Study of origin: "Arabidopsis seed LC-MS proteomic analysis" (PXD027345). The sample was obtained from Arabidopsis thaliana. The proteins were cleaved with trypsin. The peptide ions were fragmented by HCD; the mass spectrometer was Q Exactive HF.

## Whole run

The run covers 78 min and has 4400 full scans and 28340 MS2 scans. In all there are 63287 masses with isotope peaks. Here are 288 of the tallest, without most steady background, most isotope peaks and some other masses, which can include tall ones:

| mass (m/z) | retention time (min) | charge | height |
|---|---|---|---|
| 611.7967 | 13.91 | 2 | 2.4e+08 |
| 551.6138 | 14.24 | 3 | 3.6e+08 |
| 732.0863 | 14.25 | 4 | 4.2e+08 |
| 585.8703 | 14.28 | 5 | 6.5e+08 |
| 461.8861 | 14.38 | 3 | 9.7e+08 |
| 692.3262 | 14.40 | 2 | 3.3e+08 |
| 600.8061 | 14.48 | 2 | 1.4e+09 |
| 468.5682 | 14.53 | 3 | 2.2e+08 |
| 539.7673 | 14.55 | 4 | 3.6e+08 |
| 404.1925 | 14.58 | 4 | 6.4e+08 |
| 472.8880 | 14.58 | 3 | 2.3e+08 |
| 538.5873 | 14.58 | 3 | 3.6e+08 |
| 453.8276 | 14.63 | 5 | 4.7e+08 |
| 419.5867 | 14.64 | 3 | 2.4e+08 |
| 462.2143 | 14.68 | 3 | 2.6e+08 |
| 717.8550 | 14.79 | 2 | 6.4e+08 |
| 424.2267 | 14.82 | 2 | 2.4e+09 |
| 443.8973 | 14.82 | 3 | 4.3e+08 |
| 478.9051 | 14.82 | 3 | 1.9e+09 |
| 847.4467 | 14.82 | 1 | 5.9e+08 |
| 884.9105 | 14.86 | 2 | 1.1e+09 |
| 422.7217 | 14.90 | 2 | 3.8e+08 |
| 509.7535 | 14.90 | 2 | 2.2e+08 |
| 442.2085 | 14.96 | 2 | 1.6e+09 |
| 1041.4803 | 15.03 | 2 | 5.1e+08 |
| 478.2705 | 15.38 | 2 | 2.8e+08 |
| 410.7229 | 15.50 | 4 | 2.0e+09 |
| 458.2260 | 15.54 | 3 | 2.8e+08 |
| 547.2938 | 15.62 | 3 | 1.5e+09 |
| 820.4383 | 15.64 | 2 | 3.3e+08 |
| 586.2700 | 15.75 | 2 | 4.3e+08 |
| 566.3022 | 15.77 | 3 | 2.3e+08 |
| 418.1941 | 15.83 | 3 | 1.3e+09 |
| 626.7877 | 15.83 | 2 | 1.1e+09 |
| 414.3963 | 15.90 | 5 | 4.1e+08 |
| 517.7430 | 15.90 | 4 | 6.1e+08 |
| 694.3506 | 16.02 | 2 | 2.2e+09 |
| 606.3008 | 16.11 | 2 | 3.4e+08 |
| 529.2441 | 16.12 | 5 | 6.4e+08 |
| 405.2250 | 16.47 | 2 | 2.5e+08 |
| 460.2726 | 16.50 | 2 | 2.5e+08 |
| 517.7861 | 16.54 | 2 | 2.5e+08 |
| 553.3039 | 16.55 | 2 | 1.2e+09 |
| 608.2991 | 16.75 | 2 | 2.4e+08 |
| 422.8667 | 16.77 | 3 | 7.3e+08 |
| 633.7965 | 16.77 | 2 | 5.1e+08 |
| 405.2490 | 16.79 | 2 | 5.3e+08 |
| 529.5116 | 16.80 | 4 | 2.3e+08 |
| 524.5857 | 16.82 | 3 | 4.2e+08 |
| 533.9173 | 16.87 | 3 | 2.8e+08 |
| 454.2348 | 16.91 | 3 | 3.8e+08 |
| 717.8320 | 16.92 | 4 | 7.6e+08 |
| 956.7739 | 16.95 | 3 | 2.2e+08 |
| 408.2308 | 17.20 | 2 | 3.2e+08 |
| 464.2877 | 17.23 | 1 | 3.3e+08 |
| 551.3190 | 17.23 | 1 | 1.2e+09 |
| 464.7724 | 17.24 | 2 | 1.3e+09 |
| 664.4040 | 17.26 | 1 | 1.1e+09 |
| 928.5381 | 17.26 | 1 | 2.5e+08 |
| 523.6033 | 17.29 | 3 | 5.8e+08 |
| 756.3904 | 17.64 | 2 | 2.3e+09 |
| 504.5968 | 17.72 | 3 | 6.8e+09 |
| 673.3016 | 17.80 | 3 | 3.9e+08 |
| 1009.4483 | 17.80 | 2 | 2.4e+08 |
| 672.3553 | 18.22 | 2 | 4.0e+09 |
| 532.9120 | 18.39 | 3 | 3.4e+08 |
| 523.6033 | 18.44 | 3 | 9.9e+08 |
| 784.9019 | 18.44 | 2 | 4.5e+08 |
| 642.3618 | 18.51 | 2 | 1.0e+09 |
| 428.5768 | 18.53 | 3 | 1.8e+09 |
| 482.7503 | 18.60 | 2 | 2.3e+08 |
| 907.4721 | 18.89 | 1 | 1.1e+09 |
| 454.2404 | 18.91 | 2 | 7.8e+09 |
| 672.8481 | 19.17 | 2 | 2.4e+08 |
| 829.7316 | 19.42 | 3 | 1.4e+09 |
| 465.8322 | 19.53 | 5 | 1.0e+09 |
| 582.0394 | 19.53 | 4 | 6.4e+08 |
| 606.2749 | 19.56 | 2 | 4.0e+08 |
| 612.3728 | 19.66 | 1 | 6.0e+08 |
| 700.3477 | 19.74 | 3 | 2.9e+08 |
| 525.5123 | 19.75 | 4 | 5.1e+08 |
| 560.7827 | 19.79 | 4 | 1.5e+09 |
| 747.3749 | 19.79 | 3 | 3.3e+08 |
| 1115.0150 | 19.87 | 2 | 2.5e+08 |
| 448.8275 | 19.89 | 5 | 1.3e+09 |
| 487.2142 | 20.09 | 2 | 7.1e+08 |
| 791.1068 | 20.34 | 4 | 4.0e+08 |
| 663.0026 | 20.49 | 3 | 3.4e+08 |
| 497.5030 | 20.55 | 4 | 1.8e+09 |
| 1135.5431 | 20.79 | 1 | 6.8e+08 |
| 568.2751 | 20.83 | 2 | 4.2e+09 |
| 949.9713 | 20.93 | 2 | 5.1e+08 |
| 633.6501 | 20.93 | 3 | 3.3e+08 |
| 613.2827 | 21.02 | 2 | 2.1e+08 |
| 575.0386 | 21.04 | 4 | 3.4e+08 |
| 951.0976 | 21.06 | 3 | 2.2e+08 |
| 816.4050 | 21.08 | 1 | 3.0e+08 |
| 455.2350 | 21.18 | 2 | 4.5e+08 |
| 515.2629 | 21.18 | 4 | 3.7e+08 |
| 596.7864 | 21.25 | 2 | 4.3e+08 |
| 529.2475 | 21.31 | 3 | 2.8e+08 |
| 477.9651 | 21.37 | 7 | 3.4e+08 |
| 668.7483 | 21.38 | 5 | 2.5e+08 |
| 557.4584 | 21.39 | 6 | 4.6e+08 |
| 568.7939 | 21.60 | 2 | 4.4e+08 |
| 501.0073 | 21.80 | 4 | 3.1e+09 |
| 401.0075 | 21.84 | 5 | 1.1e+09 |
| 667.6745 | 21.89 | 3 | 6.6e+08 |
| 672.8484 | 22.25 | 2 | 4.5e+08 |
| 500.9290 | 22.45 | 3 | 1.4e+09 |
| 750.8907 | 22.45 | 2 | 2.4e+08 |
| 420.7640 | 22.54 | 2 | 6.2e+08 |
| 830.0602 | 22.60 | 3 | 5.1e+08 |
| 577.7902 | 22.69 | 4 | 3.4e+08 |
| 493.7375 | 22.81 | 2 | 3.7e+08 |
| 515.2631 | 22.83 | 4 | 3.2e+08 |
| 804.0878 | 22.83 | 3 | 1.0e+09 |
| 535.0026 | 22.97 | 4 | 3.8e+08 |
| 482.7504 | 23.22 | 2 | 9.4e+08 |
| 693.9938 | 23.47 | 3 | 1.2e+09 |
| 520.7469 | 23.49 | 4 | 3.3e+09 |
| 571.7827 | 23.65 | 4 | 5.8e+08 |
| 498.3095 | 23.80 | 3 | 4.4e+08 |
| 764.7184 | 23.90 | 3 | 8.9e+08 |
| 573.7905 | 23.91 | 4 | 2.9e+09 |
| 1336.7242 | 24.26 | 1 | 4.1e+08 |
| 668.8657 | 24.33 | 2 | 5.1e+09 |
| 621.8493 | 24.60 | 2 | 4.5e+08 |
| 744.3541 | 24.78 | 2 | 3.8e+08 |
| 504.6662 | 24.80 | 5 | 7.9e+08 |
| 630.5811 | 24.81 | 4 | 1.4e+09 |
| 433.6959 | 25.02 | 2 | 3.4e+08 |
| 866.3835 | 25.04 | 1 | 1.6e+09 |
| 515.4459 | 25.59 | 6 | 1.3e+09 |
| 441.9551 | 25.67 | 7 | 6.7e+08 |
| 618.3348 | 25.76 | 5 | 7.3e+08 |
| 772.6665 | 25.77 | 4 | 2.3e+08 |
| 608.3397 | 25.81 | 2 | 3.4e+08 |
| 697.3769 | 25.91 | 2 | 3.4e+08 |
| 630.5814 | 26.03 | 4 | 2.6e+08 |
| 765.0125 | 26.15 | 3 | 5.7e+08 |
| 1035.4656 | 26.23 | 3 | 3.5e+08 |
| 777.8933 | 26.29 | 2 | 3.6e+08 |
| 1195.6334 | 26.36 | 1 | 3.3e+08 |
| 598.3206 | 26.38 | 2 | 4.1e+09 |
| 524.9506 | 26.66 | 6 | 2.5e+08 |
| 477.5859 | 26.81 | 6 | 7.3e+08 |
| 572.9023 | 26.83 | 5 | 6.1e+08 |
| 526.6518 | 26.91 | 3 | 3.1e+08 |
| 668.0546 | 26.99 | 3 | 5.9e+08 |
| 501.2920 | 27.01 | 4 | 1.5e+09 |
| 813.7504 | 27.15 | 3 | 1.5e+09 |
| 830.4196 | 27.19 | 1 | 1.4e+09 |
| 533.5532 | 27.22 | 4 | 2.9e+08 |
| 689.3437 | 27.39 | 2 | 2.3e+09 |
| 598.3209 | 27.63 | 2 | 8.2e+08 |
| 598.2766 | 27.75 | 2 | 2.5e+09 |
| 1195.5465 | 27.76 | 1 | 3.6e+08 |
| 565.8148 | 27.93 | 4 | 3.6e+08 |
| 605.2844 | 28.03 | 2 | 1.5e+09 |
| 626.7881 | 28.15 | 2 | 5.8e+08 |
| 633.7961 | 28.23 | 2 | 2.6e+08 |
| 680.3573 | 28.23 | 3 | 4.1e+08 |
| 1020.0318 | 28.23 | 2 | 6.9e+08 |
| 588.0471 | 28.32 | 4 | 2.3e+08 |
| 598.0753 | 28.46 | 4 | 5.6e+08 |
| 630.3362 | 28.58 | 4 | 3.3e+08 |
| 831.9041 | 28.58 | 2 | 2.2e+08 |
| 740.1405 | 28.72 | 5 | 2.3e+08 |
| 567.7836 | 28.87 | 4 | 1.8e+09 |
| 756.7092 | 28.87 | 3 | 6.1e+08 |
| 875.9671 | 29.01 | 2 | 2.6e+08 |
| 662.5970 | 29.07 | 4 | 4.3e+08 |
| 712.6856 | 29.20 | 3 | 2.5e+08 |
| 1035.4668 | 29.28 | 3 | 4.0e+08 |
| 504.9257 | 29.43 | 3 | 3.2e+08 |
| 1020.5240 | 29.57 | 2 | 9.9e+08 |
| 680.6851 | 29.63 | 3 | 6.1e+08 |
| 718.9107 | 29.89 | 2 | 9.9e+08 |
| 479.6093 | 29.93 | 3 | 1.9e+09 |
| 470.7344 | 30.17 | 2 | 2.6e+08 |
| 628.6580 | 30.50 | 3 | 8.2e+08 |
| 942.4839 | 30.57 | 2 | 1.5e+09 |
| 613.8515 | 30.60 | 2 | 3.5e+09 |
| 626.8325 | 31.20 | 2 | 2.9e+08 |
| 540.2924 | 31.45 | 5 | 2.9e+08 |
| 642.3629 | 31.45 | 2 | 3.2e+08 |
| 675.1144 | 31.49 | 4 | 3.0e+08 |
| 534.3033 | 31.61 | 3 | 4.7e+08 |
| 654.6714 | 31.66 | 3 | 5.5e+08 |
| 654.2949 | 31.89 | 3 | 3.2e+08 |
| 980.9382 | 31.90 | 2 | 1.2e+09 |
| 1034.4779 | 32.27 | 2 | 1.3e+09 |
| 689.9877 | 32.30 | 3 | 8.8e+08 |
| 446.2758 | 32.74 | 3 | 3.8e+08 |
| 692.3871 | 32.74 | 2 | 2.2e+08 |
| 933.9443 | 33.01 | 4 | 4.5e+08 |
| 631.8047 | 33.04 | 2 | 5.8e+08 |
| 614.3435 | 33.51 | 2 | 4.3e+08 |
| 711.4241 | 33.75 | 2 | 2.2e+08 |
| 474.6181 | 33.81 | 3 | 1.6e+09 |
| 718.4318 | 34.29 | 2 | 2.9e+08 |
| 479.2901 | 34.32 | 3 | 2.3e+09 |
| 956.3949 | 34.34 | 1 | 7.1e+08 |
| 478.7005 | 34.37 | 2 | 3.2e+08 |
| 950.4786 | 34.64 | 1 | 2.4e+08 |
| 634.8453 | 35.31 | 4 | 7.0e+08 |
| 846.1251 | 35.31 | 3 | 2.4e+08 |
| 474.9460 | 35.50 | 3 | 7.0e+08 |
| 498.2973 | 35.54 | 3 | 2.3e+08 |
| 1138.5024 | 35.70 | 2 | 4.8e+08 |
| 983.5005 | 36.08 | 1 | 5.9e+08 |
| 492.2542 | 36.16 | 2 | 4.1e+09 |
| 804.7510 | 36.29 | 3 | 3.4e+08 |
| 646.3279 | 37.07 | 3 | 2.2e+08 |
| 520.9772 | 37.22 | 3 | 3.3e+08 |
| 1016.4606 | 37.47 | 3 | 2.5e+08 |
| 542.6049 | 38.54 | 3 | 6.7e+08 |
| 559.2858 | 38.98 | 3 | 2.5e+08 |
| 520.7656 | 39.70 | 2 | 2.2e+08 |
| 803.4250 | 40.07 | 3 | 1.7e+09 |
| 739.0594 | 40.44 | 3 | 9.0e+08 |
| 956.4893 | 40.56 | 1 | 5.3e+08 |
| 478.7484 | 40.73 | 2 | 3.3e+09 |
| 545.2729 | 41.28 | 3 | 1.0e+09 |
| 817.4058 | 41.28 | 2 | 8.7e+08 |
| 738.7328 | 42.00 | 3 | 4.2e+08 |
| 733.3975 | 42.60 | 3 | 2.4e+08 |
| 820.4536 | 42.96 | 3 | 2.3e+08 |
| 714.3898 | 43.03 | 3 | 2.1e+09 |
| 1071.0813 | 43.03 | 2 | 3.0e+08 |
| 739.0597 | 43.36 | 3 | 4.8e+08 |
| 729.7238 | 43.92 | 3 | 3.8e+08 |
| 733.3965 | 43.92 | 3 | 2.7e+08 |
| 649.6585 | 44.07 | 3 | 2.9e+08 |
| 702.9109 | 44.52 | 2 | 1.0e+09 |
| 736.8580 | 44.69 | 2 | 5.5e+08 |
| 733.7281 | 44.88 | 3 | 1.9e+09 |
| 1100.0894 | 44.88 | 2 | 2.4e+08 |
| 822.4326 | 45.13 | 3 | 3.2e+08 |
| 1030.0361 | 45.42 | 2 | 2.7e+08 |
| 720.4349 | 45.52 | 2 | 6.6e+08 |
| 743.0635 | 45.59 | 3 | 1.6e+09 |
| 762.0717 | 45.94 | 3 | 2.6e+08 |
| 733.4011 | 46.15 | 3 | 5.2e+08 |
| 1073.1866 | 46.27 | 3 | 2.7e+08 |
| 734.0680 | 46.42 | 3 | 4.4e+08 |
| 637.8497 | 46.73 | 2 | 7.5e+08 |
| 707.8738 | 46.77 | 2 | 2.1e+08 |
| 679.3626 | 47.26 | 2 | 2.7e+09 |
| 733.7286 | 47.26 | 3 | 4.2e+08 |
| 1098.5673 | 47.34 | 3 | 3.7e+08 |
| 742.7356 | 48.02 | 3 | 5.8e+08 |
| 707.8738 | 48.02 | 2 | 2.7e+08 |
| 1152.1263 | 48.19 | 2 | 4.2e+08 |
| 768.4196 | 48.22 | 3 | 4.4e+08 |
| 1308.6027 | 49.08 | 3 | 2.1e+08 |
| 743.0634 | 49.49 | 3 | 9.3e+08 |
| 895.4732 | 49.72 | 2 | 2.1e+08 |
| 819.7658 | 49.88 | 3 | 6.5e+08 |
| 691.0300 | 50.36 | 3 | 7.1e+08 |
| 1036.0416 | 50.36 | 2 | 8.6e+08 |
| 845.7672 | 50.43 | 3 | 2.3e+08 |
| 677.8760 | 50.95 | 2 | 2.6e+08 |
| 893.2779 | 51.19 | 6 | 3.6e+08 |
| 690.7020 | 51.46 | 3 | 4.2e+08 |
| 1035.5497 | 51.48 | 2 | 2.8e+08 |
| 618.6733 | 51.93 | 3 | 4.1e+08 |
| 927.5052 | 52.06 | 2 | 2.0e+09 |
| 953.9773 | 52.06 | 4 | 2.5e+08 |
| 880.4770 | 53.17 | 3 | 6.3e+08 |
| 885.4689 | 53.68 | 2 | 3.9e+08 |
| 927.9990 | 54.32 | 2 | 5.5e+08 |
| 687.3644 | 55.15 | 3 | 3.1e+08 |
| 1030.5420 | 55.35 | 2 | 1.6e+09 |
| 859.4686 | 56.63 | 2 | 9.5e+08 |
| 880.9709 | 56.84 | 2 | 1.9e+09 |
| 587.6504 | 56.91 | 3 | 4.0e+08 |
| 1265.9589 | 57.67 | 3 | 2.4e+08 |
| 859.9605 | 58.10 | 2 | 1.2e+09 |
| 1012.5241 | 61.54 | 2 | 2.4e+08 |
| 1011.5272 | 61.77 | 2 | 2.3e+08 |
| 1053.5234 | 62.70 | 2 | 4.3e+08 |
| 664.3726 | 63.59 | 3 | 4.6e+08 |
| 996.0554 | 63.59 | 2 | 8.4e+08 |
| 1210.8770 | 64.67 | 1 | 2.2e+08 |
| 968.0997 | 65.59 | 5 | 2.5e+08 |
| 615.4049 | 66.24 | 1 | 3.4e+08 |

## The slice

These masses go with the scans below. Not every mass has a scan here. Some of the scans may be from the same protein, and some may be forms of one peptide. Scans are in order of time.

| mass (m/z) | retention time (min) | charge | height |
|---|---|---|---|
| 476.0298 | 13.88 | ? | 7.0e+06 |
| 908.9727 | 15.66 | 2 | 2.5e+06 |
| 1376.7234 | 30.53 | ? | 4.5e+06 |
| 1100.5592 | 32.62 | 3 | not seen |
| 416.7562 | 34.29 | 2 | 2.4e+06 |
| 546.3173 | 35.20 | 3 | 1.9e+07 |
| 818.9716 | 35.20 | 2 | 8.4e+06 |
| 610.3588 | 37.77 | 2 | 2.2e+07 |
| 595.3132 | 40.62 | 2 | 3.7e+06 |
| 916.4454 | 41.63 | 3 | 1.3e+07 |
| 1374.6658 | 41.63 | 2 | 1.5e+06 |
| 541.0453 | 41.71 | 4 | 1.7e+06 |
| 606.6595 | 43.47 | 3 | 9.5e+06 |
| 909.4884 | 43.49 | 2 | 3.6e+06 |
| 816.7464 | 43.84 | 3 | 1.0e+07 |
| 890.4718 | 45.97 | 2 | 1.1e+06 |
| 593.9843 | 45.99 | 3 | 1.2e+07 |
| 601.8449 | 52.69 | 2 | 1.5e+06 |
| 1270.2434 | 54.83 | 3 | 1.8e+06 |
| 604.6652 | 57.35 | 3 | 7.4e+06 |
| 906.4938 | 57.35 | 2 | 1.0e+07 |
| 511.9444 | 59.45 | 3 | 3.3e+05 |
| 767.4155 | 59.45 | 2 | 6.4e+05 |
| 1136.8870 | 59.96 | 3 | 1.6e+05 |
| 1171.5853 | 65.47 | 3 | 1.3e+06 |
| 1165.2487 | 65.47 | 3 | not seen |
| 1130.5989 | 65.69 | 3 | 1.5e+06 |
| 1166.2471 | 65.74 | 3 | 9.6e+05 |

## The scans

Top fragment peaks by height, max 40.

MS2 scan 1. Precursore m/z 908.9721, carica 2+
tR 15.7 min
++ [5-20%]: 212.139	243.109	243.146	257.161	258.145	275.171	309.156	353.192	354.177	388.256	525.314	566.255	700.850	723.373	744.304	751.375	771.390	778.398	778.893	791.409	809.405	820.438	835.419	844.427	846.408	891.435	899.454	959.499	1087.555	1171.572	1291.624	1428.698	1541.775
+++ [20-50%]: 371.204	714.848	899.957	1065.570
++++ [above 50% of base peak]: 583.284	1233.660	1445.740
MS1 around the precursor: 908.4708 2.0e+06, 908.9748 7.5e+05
Assignment: KNQPDPAPSENLHIQK with an M+1 precursor
ID confidence: 99%
Close rivals: none close
From: hypothetical protein (AXX17_At1g17890, A0A178W6J0)
Interpreted peaks: 275.171 [y2+], 388.256 [y3+], 525.314 [y4+], 1065.570 [y9+], 1233.660 [y11+], 1445.740 [y13+], 723.373 [y13++], 844.427 [y15++], 243.146 [b2+], 371.204 [b3+], 583.284 [b5+], 751.375 [b7+], 1291.624 [b12+], 1428.698 [b13+], 714.848 [b13++], 1541.775 [b14+], 771.390 [b14++], 835.419 [b15++], 257.161 [y2-H2O+], 258.145 [y2-NH3+], 778.398 [y14-H2O++], 778.893 [y14-NH3++], 353.192 [b3-H2O+], 354.177 [b3-NH3+], 566.255 [b5-NH3+], 899.957 [prec-NH3++], 243.109 [internal-NQ]

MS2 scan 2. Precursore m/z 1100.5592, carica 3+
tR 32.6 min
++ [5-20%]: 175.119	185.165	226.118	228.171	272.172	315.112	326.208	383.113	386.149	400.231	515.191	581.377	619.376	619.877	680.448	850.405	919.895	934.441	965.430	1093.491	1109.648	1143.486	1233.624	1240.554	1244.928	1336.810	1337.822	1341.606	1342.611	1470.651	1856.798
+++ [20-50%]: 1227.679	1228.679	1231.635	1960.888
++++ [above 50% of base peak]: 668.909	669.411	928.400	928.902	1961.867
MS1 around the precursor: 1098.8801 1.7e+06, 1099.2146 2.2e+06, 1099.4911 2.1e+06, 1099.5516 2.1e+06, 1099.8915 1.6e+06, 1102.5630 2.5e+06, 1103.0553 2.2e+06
Assignment: unassigned

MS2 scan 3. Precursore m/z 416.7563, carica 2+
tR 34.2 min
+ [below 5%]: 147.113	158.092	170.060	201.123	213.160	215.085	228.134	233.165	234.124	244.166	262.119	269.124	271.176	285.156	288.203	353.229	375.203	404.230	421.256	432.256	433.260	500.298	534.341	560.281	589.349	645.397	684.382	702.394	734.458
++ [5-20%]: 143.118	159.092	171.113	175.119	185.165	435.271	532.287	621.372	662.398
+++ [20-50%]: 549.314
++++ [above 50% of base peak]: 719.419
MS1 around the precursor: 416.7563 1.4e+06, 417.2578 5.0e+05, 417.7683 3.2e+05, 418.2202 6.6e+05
Assignment: IGINFLR
ID confidence: 99%
Close rivals: none close
From: Zinc-binding dehydrogenase, putative (Q8LBA4)
Interpreted peaks: 175.119 [y1+], 288.203 [y2+], 435.271 [y3+], 549.314 [y4+], 662.398 [y5+], 719.419 [y6+], 171.113 [b2+], 158.092 [y1-NH3+], 271.176 [y2-NH3+], 532.287 [y4-NH3+], 702.394 [y6-NH3+], 143.118 [a2+], 228.134 [internal-IN], 234.124 [internal-NF-CO], 262.119 [internal-NF], 285.156 [internal-GIN], 375.203 [internal-INF]

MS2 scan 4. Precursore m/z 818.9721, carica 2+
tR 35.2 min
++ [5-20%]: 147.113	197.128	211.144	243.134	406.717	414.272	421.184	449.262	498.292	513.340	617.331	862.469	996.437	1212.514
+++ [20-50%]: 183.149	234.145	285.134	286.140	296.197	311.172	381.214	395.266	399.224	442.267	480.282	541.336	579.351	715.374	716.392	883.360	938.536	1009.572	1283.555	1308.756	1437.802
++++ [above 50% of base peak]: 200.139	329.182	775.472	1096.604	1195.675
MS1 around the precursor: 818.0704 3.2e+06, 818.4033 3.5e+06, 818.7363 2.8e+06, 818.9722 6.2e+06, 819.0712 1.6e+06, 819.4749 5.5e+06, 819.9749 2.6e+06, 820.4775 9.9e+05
Assignment: AKEIVSAYPVVVFSK
ID confidence: 99%
Close rivals: none close
From: Glutaredoxin-C1 (GRXC1, Q8L8T2)
Interpreted peaks: 147.113 [y1+], 234.145 [y2+], 381.214 [y3+], 480.282 [y4+], 579.351 [y5+], 775.472 [y7+], 938.536 [y8+], 1009.572 [y9+], 1096.604 [y10+], 1195.675 [y11+], 1308.756 [y12+], 1437.802 [y13+], 200.139 [b2+], 329.182 [b3+], 442.267 [b4+], 541.336 [b5+], 862.469 [b8+], 311.172 [b3-H2O+], 414.272 [a4+], 513.340 [a5+], 197.128 [internal-PV], 243.134 [internal-EI], 296.197 [internal-PVV], 395.266 [internal-PVVV]

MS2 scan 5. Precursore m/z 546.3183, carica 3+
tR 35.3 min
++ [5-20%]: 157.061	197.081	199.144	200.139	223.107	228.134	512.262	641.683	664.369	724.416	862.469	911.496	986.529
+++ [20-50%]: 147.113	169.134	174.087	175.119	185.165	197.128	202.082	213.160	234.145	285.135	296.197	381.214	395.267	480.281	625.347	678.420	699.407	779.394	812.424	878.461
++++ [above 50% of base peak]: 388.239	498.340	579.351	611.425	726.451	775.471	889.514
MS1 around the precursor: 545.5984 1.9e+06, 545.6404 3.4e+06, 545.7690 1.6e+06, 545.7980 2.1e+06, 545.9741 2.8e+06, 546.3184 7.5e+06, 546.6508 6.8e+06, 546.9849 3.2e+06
The same neutral mass as scan 4, at another charge and at about the same time. The peaks in common include that scan's b2+, b8+, y1+, y2+, y3+, y4+, y5+ and y7+.
Assignment: AKEIVSAYPVVVFSK
ID confidence: 99%
Close rivals: none close
From: Glutaredoxin-C1 (GRXC1, Q8L8T2)
Interpreted peaks: 147.113 [y1+], 234.145 [y2+], 381.214 [y3+], 480.281 [y4+], 579.351 [y5+], 678.420 [y6+], 775.471 [y7+], 388.239 [y7++], 200.139 [b2+], 699.407 [b7+], 862.469 [b8+], 296.197 [internal-PVV], 395.267 [internal-PVVV]

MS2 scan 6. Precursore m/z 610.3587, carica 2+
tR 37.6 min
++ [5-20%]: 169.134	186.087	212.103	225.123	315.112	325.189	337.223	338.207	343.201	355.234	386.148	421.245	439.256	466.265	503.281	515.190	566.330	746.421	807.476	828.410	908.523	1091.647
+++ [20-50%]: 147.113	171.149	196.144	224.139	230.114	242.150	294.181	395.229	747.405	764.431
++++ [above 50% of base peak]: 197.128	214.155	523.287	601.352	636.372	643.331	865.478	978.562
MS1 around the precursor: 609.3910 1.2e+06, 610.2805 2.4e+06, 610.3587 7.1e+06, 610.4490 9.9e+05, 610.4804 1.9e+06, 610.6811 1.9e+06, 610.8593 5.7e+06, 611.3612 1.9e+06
Assignment: QLLTQLGATFK
ID confidence: 99%
Close rivals: none close
From: Glutaredoxin-C1 (GRXC1, Q8L8T2)
Interpreted peaks: 147.113 [y1+], 294.181 [y2+], 395.229 [y3+], 466.265 [y4+], 523.287 [y5+], 636.372 [y6+], 764.431 [y7+], 865.478 [y8+], 978.562 [y9+], 1091.647 [y10+], 242.150 [b2+], 355.234 [b3+], 746.421 [y7-H2O+], 747.405 [y7-NH3+], 224.139 [b2-H2O+], 225.123 [b2-NH3+], 337.223 [b3-H2O+], 338.207 [b3-NH3+], 439.256 [b4-NH3+], 566.330 [b5-H2O+], 807.476 [b8-H2O+], 908.523 [b9-H2O+], 214.155 [a2+], 601.352 [prec-H2O++], 212.103 [internal-TQ-H2O], 230.114 [internal-TQ], 325.189 [internal-LTQ-H2O], 343.201 [internal-LTQ]

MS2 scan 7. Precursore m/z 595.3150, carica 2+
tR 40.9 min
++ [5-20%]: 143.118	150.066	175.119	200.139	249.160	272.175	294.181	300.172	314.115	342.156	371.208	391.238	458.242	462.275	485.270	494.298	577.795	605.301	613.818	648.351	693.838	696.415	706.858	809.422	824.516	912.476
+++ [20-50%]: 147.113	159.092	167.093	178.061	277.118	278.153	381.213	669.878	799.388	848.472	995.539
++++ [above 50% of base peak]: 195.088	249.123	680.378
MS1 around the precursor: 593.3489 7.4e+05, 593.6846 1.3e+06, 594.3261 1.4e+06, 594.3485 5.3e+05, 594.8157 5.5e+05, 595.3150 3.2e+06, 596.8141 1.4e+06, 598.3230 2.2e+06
Assignment: GHFSIWALMK
ID confidence: 99%
Close rivals: none close
From: Alpha-galactosidase 3 (AGAL3, Q8VXZ7)
Interpreted peaks: 147.113 [y1+], 278.153 [y2+], 391.238 [y3+], 462.275 [y4+], 648.351 [y5+], 848.472 [y7+], 995.539 [y8+], 195.088 [b2+], 342.156 [b3+], 799.388 [b7+], 912.476 [b8+], 167.093 [a2+], 272.175 [internal-IW-CO], 300.172 [internal-IW], 371.208 [internal-IWA], 458.242 [internal-SIWA], 159.092 [immonium W]

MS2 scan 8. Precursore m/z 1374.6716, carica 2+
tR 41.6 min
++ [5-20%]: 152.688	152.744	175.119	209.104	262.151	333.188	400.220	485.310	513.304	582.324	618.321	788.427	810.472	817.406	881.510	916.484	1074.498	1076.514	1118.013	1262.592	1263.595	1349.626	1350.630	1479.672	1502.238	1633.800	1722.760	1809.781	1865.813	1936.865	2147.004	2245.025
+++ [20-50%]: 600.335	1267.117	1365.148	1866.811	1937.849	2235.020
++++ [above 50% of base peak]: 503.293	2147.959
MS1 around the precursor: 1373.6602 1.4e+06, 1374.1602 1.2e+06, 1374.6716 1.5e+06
Assignment: VDKGLSPLAGSN(deam)EESWC(cam)QGLDGLASR with an M+1 precursor
ID confidence: 85%
Close rivals: none close
From: Fructose-bisphosphate aldolase 3, chloroplastic (FBA3, Q9ZU52)
Interpreted peaks: 175.119 [y1+], 262.151 [y2+], 333.188 [y3+], 503.293 [y5+], 618.321 [y6+], 788.427 [y8+], 916.484 [y9+], 1076.514 [y10+], 1262.592 [y11+], 1349.626 [y12+], 1722.760 [y15+], 1809.781 [y16+], 1866.811 [y17+], 1937.849 [y18+], 2147.959 [y20+], 1074.498 [y20++], 2235.020 [y21+], 1118.013 [y21++], 1267.117 [y24++], 400.220 [b4+], 513.304 [b5+], 600.335 [b6+], 810.472 [b8+], 881.510 [b9+], 2245.025 [b21+], 582.324 [b6-H2O+], 485.310 [a5+], 1365.148 [prec-H2O++], 1263.595 [y11+ isotope], 1350.630 [y12+ isotope]

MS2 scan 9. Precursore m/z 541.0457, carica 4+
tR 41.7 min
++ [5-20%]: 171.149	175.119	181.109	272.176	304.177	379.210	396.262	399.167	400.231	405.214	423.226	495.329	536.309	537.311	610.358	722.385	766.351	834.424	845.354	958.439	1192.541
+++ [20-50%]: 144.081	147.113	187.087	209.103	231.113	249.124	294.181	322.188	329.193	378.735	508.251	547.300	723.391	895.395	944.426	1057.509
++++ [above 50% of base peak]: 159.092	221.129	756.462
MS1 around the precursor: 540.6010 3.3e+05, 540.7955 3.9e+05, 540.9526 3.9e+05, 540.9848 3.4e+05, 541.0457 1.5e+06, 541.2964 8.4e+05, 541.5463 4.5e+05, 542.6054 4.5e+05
Assignment: TFVDC(cam)LRDANIVPGIKVDK with an M+1 precursor
ID confidence: 85%
Close rivals: none close
From: Fructose-bisphosphate aldolase 3, chloroplastic (FBA3, Q9ZU52)
Interpreted peaks: 147.113 [y1+], 181.109 [y3++], 756.462 [y7+], 378.735 [y7++], 249.124 [b2+], 1192.541 [b10+], 231.113 [b2-H2O+], 221.129 [a2+], 396.262 [internal-PGIK], 495.329 [internal-PGIKV], 610.358 [internal-PGIKVD]

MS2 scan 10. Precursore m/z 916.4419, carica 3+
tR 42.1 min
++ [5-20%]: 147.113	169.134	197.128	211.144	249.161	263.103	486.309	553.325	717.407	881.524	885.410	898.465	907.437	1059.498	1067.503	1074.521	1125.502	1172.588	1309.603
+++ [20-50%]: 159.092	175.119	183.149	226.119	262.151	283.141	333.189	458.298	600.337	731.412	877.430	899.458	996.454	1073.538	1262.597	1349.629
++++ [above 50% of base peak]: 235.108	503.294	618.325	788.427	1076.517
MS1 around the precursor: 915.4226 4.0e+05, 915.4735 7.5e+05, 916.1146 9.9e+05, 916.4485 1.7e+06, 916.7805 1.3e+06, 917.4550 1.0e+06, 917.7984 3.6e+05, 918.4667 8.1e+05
Assignment: VDKGLSPLAGSNEESWC(cam)QGLDGLASR with an M+1 precursor
ID confidence: 55%
Close rivals: VDKGLSPLAGSN(deam)EESWC(cam)QGLDGLASR (35%)
The 1 Da shift has two readings: isotope or deamidation.
From: Fructose-bisphosphate aldolase 3, chloroplastic (FBA3, Q9ZU52)
Interpreted peaks for the leading candidate: 175.119 [y1+], 262.151 [y2+], 333.189 [y3+], 503.294 [y5+], 618.325 [y6+], 731.412 [y7+], 788.427 [y8+], 1076.517 [y10+], 1262.597 [y11+], 1349.629 [y12+], 600.337 [b6+], 899.458 [y9-NH3+], 1059.498 [y10-NH3+], 183.149 [internal-PL-CO], 211.144 [internal-PL], 159.092 [immonium W]

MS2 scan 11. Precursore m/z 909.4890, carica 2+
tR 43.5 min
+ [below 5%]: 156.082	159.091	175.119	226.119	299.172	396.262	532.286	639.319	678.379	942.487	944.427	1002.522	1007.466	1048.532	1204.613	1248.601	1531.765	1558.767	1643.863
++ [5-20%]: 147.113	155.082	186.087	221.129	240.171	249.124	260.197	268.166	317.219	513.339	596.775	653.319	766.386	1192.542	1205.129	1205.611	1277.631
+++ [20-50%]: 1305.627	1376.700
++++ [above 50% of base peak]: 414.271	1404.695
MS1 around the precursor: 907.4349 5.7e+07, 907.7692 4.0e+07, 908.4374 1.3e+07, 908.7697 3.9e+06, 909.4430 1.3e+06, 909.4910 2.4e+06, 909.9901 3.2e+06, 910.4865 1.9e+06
Assignment: TFVDC(cam)LRDANIVPGIK
ID confidence: 99%
Close rivals: none close
From: Fructose-bisphosphate aldolase 3, chloroplastic (FBA3, Q9ZU52)
Interpreted peaks: 147.113 [y1+], 260.197 [y2+], 317.219 [y3+], 414.271 [y4+], 513.339 [y5+], 678.379 [y12++], 249.124 [b2+], 1007.466 [b8+], 1192.542 [b10+], 596.775 [b10++], 1305.627 [b11+], 653.319 [b11++], 1404.695 [b12+], 1558.767 [b14+], 396.262 [y4-H2O+], 221.129 [a2+], 1277.631 [a11+], 1376.700 [a12+], 155.082 [internal-PG], 186.087 [internal-AN], 268.166 [internal-PGI], 299.172 [internal-ANI]

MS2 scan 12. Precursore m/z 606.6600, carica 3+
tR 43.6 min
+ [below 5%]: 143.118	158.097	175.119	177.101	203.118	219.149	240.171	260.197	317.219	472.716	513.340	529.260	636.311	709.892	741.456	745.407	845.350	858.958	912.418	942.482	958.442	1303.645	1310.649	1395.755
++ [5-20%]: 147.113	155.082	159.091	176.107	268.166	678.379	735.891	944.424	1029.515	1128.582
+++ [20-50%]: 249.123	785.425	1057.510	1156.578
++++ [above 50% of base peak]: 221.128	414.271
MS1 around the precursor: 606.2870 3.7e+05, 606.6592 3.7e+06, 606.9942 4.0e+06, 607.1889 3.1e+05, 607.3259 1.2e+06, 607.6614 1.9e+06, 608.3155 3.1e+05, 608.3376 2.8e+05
The same neutral mass as scan 11, in a different charge state and at about the same time. Recurring here: that scan's b2+, y1+, y2+, y3+, y4+, y5+ and y12++.
Assignment: TFVDC(cam)LRDANIVPGIK
ID confidence: 99%
Close rivals: none close
From: Fructose-bisphosphate aldolase 3, chloroplastic (FBA3, Q9ZU52)
Interpreted peaks: 147.113 [y1+], 260.197 [y2+], 317.219 [y3+], 414.271 [y4+], 513.340 [y5+], 678.379 [y12++], 735.891 [y13++], 785.425 [y14++], 858.958 [y15++], 249.123 [b2+], 221.128 [a2+], 155.082 [internal-PG], 268.166 [internal-PGI]

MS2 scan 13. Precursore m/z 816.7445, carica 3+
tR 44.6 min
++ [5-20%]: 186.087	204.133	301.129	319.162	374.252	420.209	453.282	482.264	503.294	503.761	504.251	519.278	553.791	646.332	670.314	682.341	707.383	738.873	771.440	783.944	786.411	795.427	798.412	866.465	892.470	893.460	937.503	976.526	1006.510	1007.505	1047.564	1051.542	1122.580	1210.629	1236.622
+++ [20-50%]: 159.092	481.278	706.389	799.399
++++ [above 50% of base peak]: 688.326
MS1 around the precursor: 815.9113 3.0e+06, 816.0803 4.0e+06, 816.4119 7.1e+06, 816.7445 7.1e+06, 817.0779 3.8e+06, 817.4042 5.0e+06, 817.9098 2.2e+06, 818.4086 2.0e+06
Assignment: unidentified

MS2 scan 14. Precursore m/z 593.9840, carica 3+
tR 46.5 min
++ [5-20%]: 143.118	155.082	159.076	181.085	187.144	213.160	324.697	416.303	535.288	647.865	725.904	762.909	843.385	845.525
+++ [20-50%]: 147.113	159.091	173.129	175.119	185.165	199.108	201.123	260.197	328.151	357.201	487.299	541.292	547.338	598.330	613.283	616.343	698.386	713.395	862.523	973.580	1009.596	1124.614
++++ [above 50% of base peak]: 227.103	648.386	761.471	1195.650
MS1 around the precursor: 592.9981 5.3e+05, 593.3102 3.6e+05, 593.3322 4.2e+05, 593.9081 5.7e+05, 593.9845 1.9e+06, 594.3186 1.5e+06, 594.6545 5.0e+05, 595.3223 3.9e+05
Assignment: ASPETVADFTLTMLKR
ID confidence: 99%
Close rivals: none close
From: Fructose-bisphosphate aldolase 3, chloroplastic (FBA3, Q9ZU52)
Interpreted peaks: 175.119 [y1+], 547.338 [y4+], 648.386 [y5+], 324.697 [y5++], 761.471 [y6+], 862.523 [y7+], 1009.596 [y8+], 1124.614 [y9+], 1195.650 [y10+], 598.330 [y10++], 647.865 [y11++], 698.386 [y12++], 762.909 [y13++], 541.292 [y14+++], 159.076 [b2+], 173.129 [internal-TV-CO], 199.108 [internal-PE-CO], 201.123 [internal-TV], 227.103 [internal-PE], 328.151 [internal-PET], 613.283 [internal-PETVAD]

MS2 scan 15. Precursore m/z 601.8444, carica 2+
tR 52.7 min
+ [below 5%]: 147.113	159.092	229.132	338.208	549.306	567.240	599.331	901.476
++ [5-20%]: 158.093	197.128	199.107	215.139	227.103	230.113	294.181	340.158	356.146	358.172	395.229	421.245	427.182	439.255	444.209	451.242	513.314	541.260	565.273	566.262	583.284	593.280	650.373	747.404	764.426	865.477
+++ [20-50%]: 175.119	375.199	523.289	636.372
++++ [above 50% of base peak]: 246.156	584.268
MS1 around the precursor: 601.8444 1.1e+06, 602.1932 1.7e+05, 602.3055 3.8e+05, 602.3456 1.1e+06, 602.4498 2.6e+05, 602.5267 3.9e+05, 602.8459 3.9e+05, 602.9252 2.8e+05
Relative to scan 6, the neutral mass is about 17.03 Da lighter. Recurring here: that scan's y1+, y2+, y3+, y5+, y6+, y7+ and y8+. Moved by the same mass: scan 6's b3+ to 338.208.
Assignment: (pyro)-QLLTQLGATFK
ID confidence: 99%
Close rivals: none close
From: Glutaredoxin-C1 (GRXC1, Q8L8T2)
Interpreted peaks: 147.113 [y1+], 294.181 [y2+], 395.229 [y3+], 523.289 [y5+], 636.372 [y6+], 764.426 [y7+], 865.477 [y8+], 338.208 [b3+], 439.255 [b4+], 747.404 [y7-NH3+], 421.245 [b4-H2O+], 549.306 [b5-H2O+], 197.128 [a2+], 230.113 [internal-GAT]

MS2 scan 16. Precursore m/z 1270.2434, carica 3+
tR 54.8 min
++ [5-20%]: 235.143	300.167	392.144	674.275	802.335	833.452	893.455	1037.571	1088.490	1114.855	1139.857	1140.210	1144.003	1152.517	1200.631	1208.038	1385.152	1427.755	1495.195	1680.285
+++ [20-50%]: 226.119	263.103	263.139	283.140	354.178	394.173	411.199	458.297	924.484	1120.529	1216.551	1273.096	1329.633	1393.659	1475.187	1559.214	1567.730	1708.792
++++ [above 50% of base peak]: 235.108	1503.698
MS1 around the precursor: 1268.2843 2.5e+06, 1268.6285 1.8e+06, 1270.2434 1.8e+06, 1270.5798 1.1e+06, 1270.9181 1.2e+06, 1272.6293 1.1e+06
Assignment: no reliable match

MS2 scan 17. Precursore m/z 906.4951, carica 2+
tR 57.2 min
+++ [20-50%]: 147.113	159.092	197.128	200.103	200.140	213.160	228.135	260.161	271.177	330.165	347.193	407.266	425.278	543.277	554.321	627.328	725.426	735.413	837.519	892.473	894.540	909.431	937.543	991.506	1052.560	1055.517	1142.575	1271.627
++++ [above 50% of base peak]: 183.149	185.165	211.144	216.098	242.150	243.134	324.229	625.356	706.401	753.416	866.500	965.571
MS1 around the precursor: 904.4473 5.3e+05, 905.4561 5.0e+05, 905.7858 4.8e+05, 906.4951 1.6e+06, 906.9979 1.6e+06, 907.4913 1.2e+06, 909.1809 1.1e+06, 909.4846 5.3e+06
Assignment: LVPLLTEAGAIADNSSQL
ID confidence: 90%
Close rivals: none close
From: Glutaredoxin-C1 (GRXC1, Q8L8T2)
Interpreted peaks: 260.161 [y2+], 347.193 [y3+], 213.160 [b2+], 837.519 [b8+], 894.540 [b9+], 965.571 [b10+], 242.150 [y2-H2O+], 243.134 [y2-NH3+], 330.165 [y3-NH3+], 185.165 [a2+], 200.103 [internal-AGA], 324.229 [internal-PLL], 425.278 [internal-PLLT], 554.321 [internal-PLLTE], 625.356 [internal-PLLTEA]

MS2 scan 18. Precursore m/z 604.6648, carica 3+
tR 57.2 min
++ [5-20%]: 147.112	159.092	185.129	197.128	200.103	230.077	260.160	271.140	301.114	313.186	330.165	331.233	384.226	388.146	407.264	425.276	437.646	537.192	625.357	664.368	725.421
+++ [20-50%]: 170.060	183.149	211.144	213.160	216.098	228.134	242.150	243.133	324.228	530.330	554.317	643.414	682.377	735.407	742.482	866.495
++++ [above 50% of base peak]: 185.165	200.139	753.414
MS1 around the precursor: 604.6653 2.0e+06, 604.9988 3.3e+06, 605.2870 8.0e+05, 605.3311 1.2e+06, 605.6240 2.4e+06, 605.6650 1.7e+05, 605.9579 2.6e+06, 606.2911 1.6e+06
Assignment: LVPLLTEAGAIADNSSQL
ID confidence: 60%
Close rivals: none close
From: Glutaredoxin-C1 (GRXC1, Q8L8T2), if the peptide is right
Interpreted peaks: 260.160 [y2+], 213.160 [b2+], 242.150 [y2-H2O+], 243.133 [y2-NH3+], 330.165 [y3-NH3+], 185.165 [a2+], 200.103 [internal-AGA], 301.114 [internal-ADN], 313.186 [internal-AGAI], 324.228 [internal-PLL], 388.146 [internal-ADNS], 425.276 [internal-PLLT], 554.317 [internal-PLLTE], 625.357 [internal-PLLTEA]

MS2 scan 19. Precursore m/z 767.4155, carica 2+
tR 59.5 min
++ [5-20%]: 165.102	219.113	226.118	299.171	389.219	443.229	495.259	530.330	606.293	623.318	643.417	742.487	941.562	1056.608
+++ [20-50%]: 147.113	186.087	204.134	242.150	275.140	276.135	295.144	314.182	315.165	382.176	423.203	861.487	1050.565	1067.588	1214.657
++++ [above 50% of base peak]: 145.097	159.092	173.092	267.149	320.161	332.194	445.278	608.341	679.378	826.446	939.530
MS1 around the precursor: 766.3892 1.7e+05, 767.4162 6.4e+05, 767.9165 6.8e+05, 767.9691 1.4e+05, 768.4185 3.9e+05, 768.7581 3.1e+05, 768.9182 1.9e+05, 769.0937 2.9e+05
Assignment: TAFFQLFAYIQGK
ID confidence: 90%
Close rivals: none close
From: hypothetical protein (AXX17_At1g17890, A0A178W6J0)
Interpreted peaks: 147.113 [y1+], 204.134 [y2+], 332.194 [y3+], 445.278 [y4+], 608.341 [y5+], 679.378 [y6+], 826.446 [y7+], 939.530 [y8+], 1067.588 [y9+], 1214.657 [y10+], 173.092 [b2+], 320.161 [b3+], 314.182 [y3-H2O+], 315.165 [y3-NH3+], 1050.565 [y9-NH3+], 145.097 [a2+], 186.087 [internal-QG], 219.113 [internal-AF], 242.150 [internal-QL], 267.149 [internal-FF-CO], 276.135 [internal-FQ], 295.144 [internal-FF], 299.171 [internal-IQG], 382.176 [internal-FAY], 389.219 [internal-FQL], 423.203 [internal-FFQ], 495.259 [internal-LFAY]

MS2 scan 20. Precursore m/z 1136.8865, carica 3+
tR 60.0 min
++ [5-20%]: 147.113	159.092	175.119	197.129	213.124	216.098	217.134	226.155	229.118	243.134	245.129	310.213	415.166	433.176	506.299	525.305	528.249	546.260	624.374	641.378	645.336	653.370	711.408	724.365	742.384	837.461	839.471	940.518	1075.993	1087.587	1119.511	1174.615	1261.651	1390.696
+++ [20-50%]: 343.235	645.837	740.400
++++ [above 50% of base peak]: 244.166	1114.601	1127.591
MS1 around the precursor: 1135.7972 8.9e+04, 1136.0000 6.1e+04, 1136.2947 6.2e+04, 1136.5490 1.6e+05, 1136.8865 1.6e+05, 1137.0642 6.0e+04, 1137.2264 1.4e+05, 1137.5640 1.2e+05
Assignment: IEMTAPVISQVSPSDGPFC(cam)ESSFTVSFYVPK with an M+2 precursor
ID confidence: 98%
Close rivals: none close
From: hypothetical protein (AXX17_At1g17890, A0A178W6J0)
Interpreted peaks: 147.113 [y1+], 244.166 [y2+], 343.235 [y3+], 506.299 [y4+], 653.370 [y5+], 740.400 [y6+], 839.471 [y7+], 940.518 [y8+], 1087.587 [y9+], 1174.615 [y10+], 1261.651 [y11+], 1390.696 [y12+], 1075.993 [y19++], 1119.511 [y20++], 243.134 [b2+], 546.260 [b5+], 742.384 [b7+], 226.155 [y2-H2O+], 528.249 [b5-H2O+], 724.365 [b7-H2O+], 837.461 [b8-H2O+], 197.129 [internal-PV], 216.098 [internal-SQ], 217.134 [internal-PF-CO], 245.129 [internal-PF], 310.213 [internal-PVI], 433.176 [internal-EMTA], 525.305 [internal-PVISQ], 624.374 [internal-PVISQV]

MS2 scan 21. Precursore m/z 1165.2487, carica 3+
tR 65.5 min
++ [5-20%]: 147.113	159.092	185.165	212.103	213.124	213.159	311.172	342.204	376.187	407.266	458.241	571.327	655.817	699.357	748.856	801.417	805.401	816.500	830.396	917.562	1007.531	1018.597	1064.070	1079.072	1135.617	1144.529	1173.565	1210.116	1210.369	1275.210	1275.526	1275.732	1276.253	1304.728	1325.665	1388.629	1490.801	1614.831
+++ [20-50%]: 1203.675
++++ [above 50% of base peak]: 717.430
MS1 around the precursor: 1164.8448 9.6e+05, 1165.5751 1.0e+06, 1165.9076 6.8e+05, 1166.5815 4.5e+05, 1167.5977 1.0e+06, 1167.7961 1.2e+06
Assignment: VLELDEMSDGGEIQSALSEWTGQTTVPNVFIK
ID confidence: 90%
Close rivals: none close
From: Glutaredoxin-C1 (GRXC1, Q8L8T2)
Interpreted peaks: 147.113 [y1+], 407.266 [y3+], 717.430 [y6+], 816.500 [y7+], 1018.597 [y9+], 1203.675 [y11+], 1304.728 [y12+], 1490.801 [y13+], 213.159 [b2+], 342.204 [b3+], 699.357 [b6+], 830.396 [b7+], 1388.629 [b13+], 801.417 [y14-H2O++], 185.165 [a2+], 212.103 [internal-PN], 311.172 [internal-VPN], 458.241 [internal-PNVF], 571.327 [internal-PNVFI], 159.092 [immonium W]

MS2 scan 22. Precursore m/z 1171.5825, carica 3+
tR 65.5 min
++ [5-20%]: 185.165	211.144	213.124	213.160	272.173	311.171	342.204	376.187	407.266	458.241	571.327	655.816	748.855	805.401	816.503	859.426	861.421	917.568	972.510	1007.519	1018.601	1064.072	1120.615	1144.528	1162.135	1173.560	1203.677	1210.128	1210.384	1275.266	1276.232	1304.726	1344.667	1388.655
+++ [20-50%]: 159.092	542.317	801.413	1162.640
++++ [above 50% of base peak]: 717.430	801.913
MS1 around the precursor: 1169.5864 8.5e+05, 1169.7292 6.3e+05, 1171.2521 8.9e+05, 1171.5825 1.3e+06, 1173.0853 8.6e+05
Assignment: VLELDEM(ox)SDGGEIQSALSEWTGQTTVPNVFIK with an M+3 precursor
ID confidence: 85%
Close rivals: none close
From: Glutaredoxin-C1 (GRXC1, Q8L8T2)
Interpreted peaks: 407.266 [y3+], 717.430 [y6+], 816.503 [y7+], 1018.601 [y9+], 1203.677 [y11+], 1304.726 [y12+], 213.160 [b2+], 342.204 [b3+], 801.413 [y14-H2O++], 801.913 [y14-NH3++], 185.165 [a2+], 311.171 [internal-VPN], 458.241 [internal-PNVF], 571.327 [internal-PNVFI], 159.092 [immonium W]

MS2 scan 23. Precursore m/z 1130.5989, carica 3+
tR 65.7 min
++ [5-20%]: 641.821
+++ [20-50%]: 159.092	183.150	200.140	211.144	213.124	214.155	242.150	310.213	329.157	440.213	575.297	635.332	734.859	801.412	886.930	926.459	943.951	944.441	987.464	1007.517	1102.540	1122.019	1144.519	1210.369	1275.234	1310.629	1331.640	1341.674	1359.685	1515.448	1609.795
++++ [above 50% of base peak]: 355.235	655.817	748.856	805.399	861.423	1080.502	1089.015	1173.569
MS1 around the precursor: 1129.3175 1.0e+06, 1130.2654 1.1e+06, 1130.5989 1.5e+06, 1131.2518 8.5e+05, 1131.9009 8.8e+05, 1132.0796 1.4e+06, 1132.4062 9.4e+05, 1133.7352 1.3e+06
Assignment: QLLLTTPGLGDYISGSILFEETLYQSTKDGK with an M+2 precursor
ID confidence: 60%
Close rivals: none close
From: Fructose-bisphosphate aldolase 3, chloroplastic (FBA3, Q9ZU52), if the peptide is right
Interpreted peaks: 635.332 [y6+], 926.459 [y8+], 1359.685 [y25++], 242.150 [b2+], 355.235 [b3+], 214.155 [a2+]

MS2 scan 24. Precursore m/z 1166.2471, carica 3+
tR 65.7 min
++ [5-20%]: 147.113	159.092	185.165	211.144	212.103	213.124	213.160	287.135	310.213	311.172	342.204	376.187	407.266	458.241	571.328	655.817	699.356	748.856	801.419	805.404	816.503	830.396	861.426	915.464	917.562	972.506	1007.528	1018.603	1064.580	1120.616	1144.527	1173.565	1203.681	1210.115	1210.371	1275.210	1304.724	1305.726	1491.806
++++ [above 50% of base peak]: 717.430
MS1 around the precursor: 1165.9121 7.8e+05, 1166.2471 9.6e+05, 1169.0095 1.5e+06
Assignment: VLELDEMSDGGEIQSALSEWTGQTTVPNVFIK with an M+3 precursor
ID confidence: 90%
Close rivals: none close
From: Glutaredoxin-C1 (GRXC1, Q8L8T2)
Interpreted peaks: 147.113 [y1+], 407.266 [y3+], 717.430 [y6+], 816.503 [y7+], 917.562 [y8+], 1018.603 [y9+], 1203.681 [y11+], 1304.724 [y12+], 213.160 [b2+], 342.204 [b3+], 699.356 [b6+], 830.396 [b7+], 801.419 [y14-H2O++], 185.165 [a2+], 212.103 [internal-PN], 287.135 [internal-QSA], 311.172 [internal-VPN], 458.241 [internal-PNVF], 571.328 [internal-PNVFI], 159.092 [immonium W], 1305.726 [y12+ isotope]

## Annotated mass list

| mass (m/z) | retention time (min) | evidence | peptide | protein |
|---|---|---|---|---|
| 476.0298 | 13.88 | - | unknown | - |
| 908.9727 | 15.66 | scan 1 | KNQPDPAPSENLHIQK with an M+1 precursor | hypothetical protein (A0A178W6J0) |
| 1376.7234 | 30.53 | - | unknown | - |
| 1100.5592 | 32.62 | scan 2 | unknown | - |
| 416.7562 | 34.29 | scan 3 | IGINFLR | Zinc-binding dehydrogenase, putative (Q8LBA4) |
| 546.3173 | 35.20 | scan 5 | AKEIVSAYPVVVFSK | GRXC1 |
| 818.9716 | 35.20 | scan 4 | AKEIVSAYPVVVFSK | GRXC1 |
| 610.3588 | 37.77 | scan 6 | QLLTQLGATFK | GRXC1 |
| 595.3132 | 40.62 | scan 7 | GHFSIWALMK | AGAL3 |
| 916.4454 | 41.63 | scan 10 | VDKGLSPLAGSNEESWC(cam)QGLDGLASR with an M+1 precursor (uncertain) | FBA3 |
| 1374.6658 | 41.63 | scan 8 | VDKGLSPLAGSN(deam)EESWC(cam)QGLDGLASR with an M+1 precursor | FBA3 |
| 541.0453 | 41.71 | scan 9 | TFVDC(cam)LRDANIVPGIKVDK with an M+1 precursor | FBA3 |
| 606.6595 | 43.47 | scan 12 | TFVDC(cam)LRDANIVPGIK | FBA3 |
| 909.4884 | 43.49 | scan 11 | TFVDC(cam)LRDANIVPGIK | FBA3 |
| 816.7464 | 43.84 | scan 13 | unknown | - |
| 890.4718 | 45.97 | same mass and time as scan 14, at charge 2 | ASPETVADFTLTMLKR | FBA3 |
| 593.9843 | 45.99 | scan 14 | ASPETVADFTLTMLKR | FBA3 |
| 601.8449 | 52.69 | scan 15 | (pyro)-QLLTQLGATFK | GRXC1 |
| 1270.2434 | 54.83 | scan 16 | unknown | - |
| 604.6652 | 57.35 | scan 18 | LVPLLTEAGAIADNSSQL (uncertain) | GRXC1, if the peptide is right |
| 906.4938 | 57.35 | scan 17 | LVPLLTEAGAIADNSSQL | GRXC1 |
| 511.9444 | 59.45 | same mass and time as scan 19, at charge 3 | TAFFQLFAYIQGK | hypothetical protein (A0A178W6J0) |
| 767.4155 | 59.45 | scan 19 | TAFFQLFAYIQGK | hypothetical protein (A0A178W6J0) |
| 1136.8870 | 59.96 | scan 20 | IEMTAPVISQVSPSDGPFC(cam)ESSFTVSFYVPK with an M+2 precursor | hypothetical protein (A0A178W6J0) |
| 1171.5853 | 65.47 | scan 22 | VLELDEM(ox)SDGGEIQSALSEWTGQTTVPNVFIK with an M+3 precursor | GRXC1 |
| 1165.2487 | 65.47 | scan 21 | VLELDEMSDGGEIQSALSEWTGQTTVPNVFIK | GRXC1 |
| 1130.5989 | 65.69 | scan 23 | QLLLTTPGLGDYISGSILFEETLYQSTKDGK with an M+2 precursor (uncertain) | FBA3, if the peptide is right |
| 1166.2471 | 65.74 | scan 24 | VLELDEMSDGGEIQSALSEWTGQTTVPNVFIK with an M+3 precursor | GRXC1 |

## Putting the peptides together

- Scans 1, 19 and 20: 3 peptides of hypothetical protein (AXX17_At1g17890, A0A178W6J0). These scans cover residues 86-98 and 105-151 of its 232 residues.
- Scans 4, 5, 6, 15, 17, 21, 22 and 24: 4 peptides of Glutaredoxin-C1 (GRXC1, Q8L8T2). These scans cover residues 22-36, 47-89 and 108-125 of its 125 residues. Scan 18 may belong here too.
- Scans 8, 9, 10, 11, 12 and 14: 4 peptides of Fructose-bisphosphate aldolase 3, chloroplastic (FBA3, Q9ZU52). These scans cover residues 124-165 and 274-289 of its 391 residues. Scan 23 may belong here too.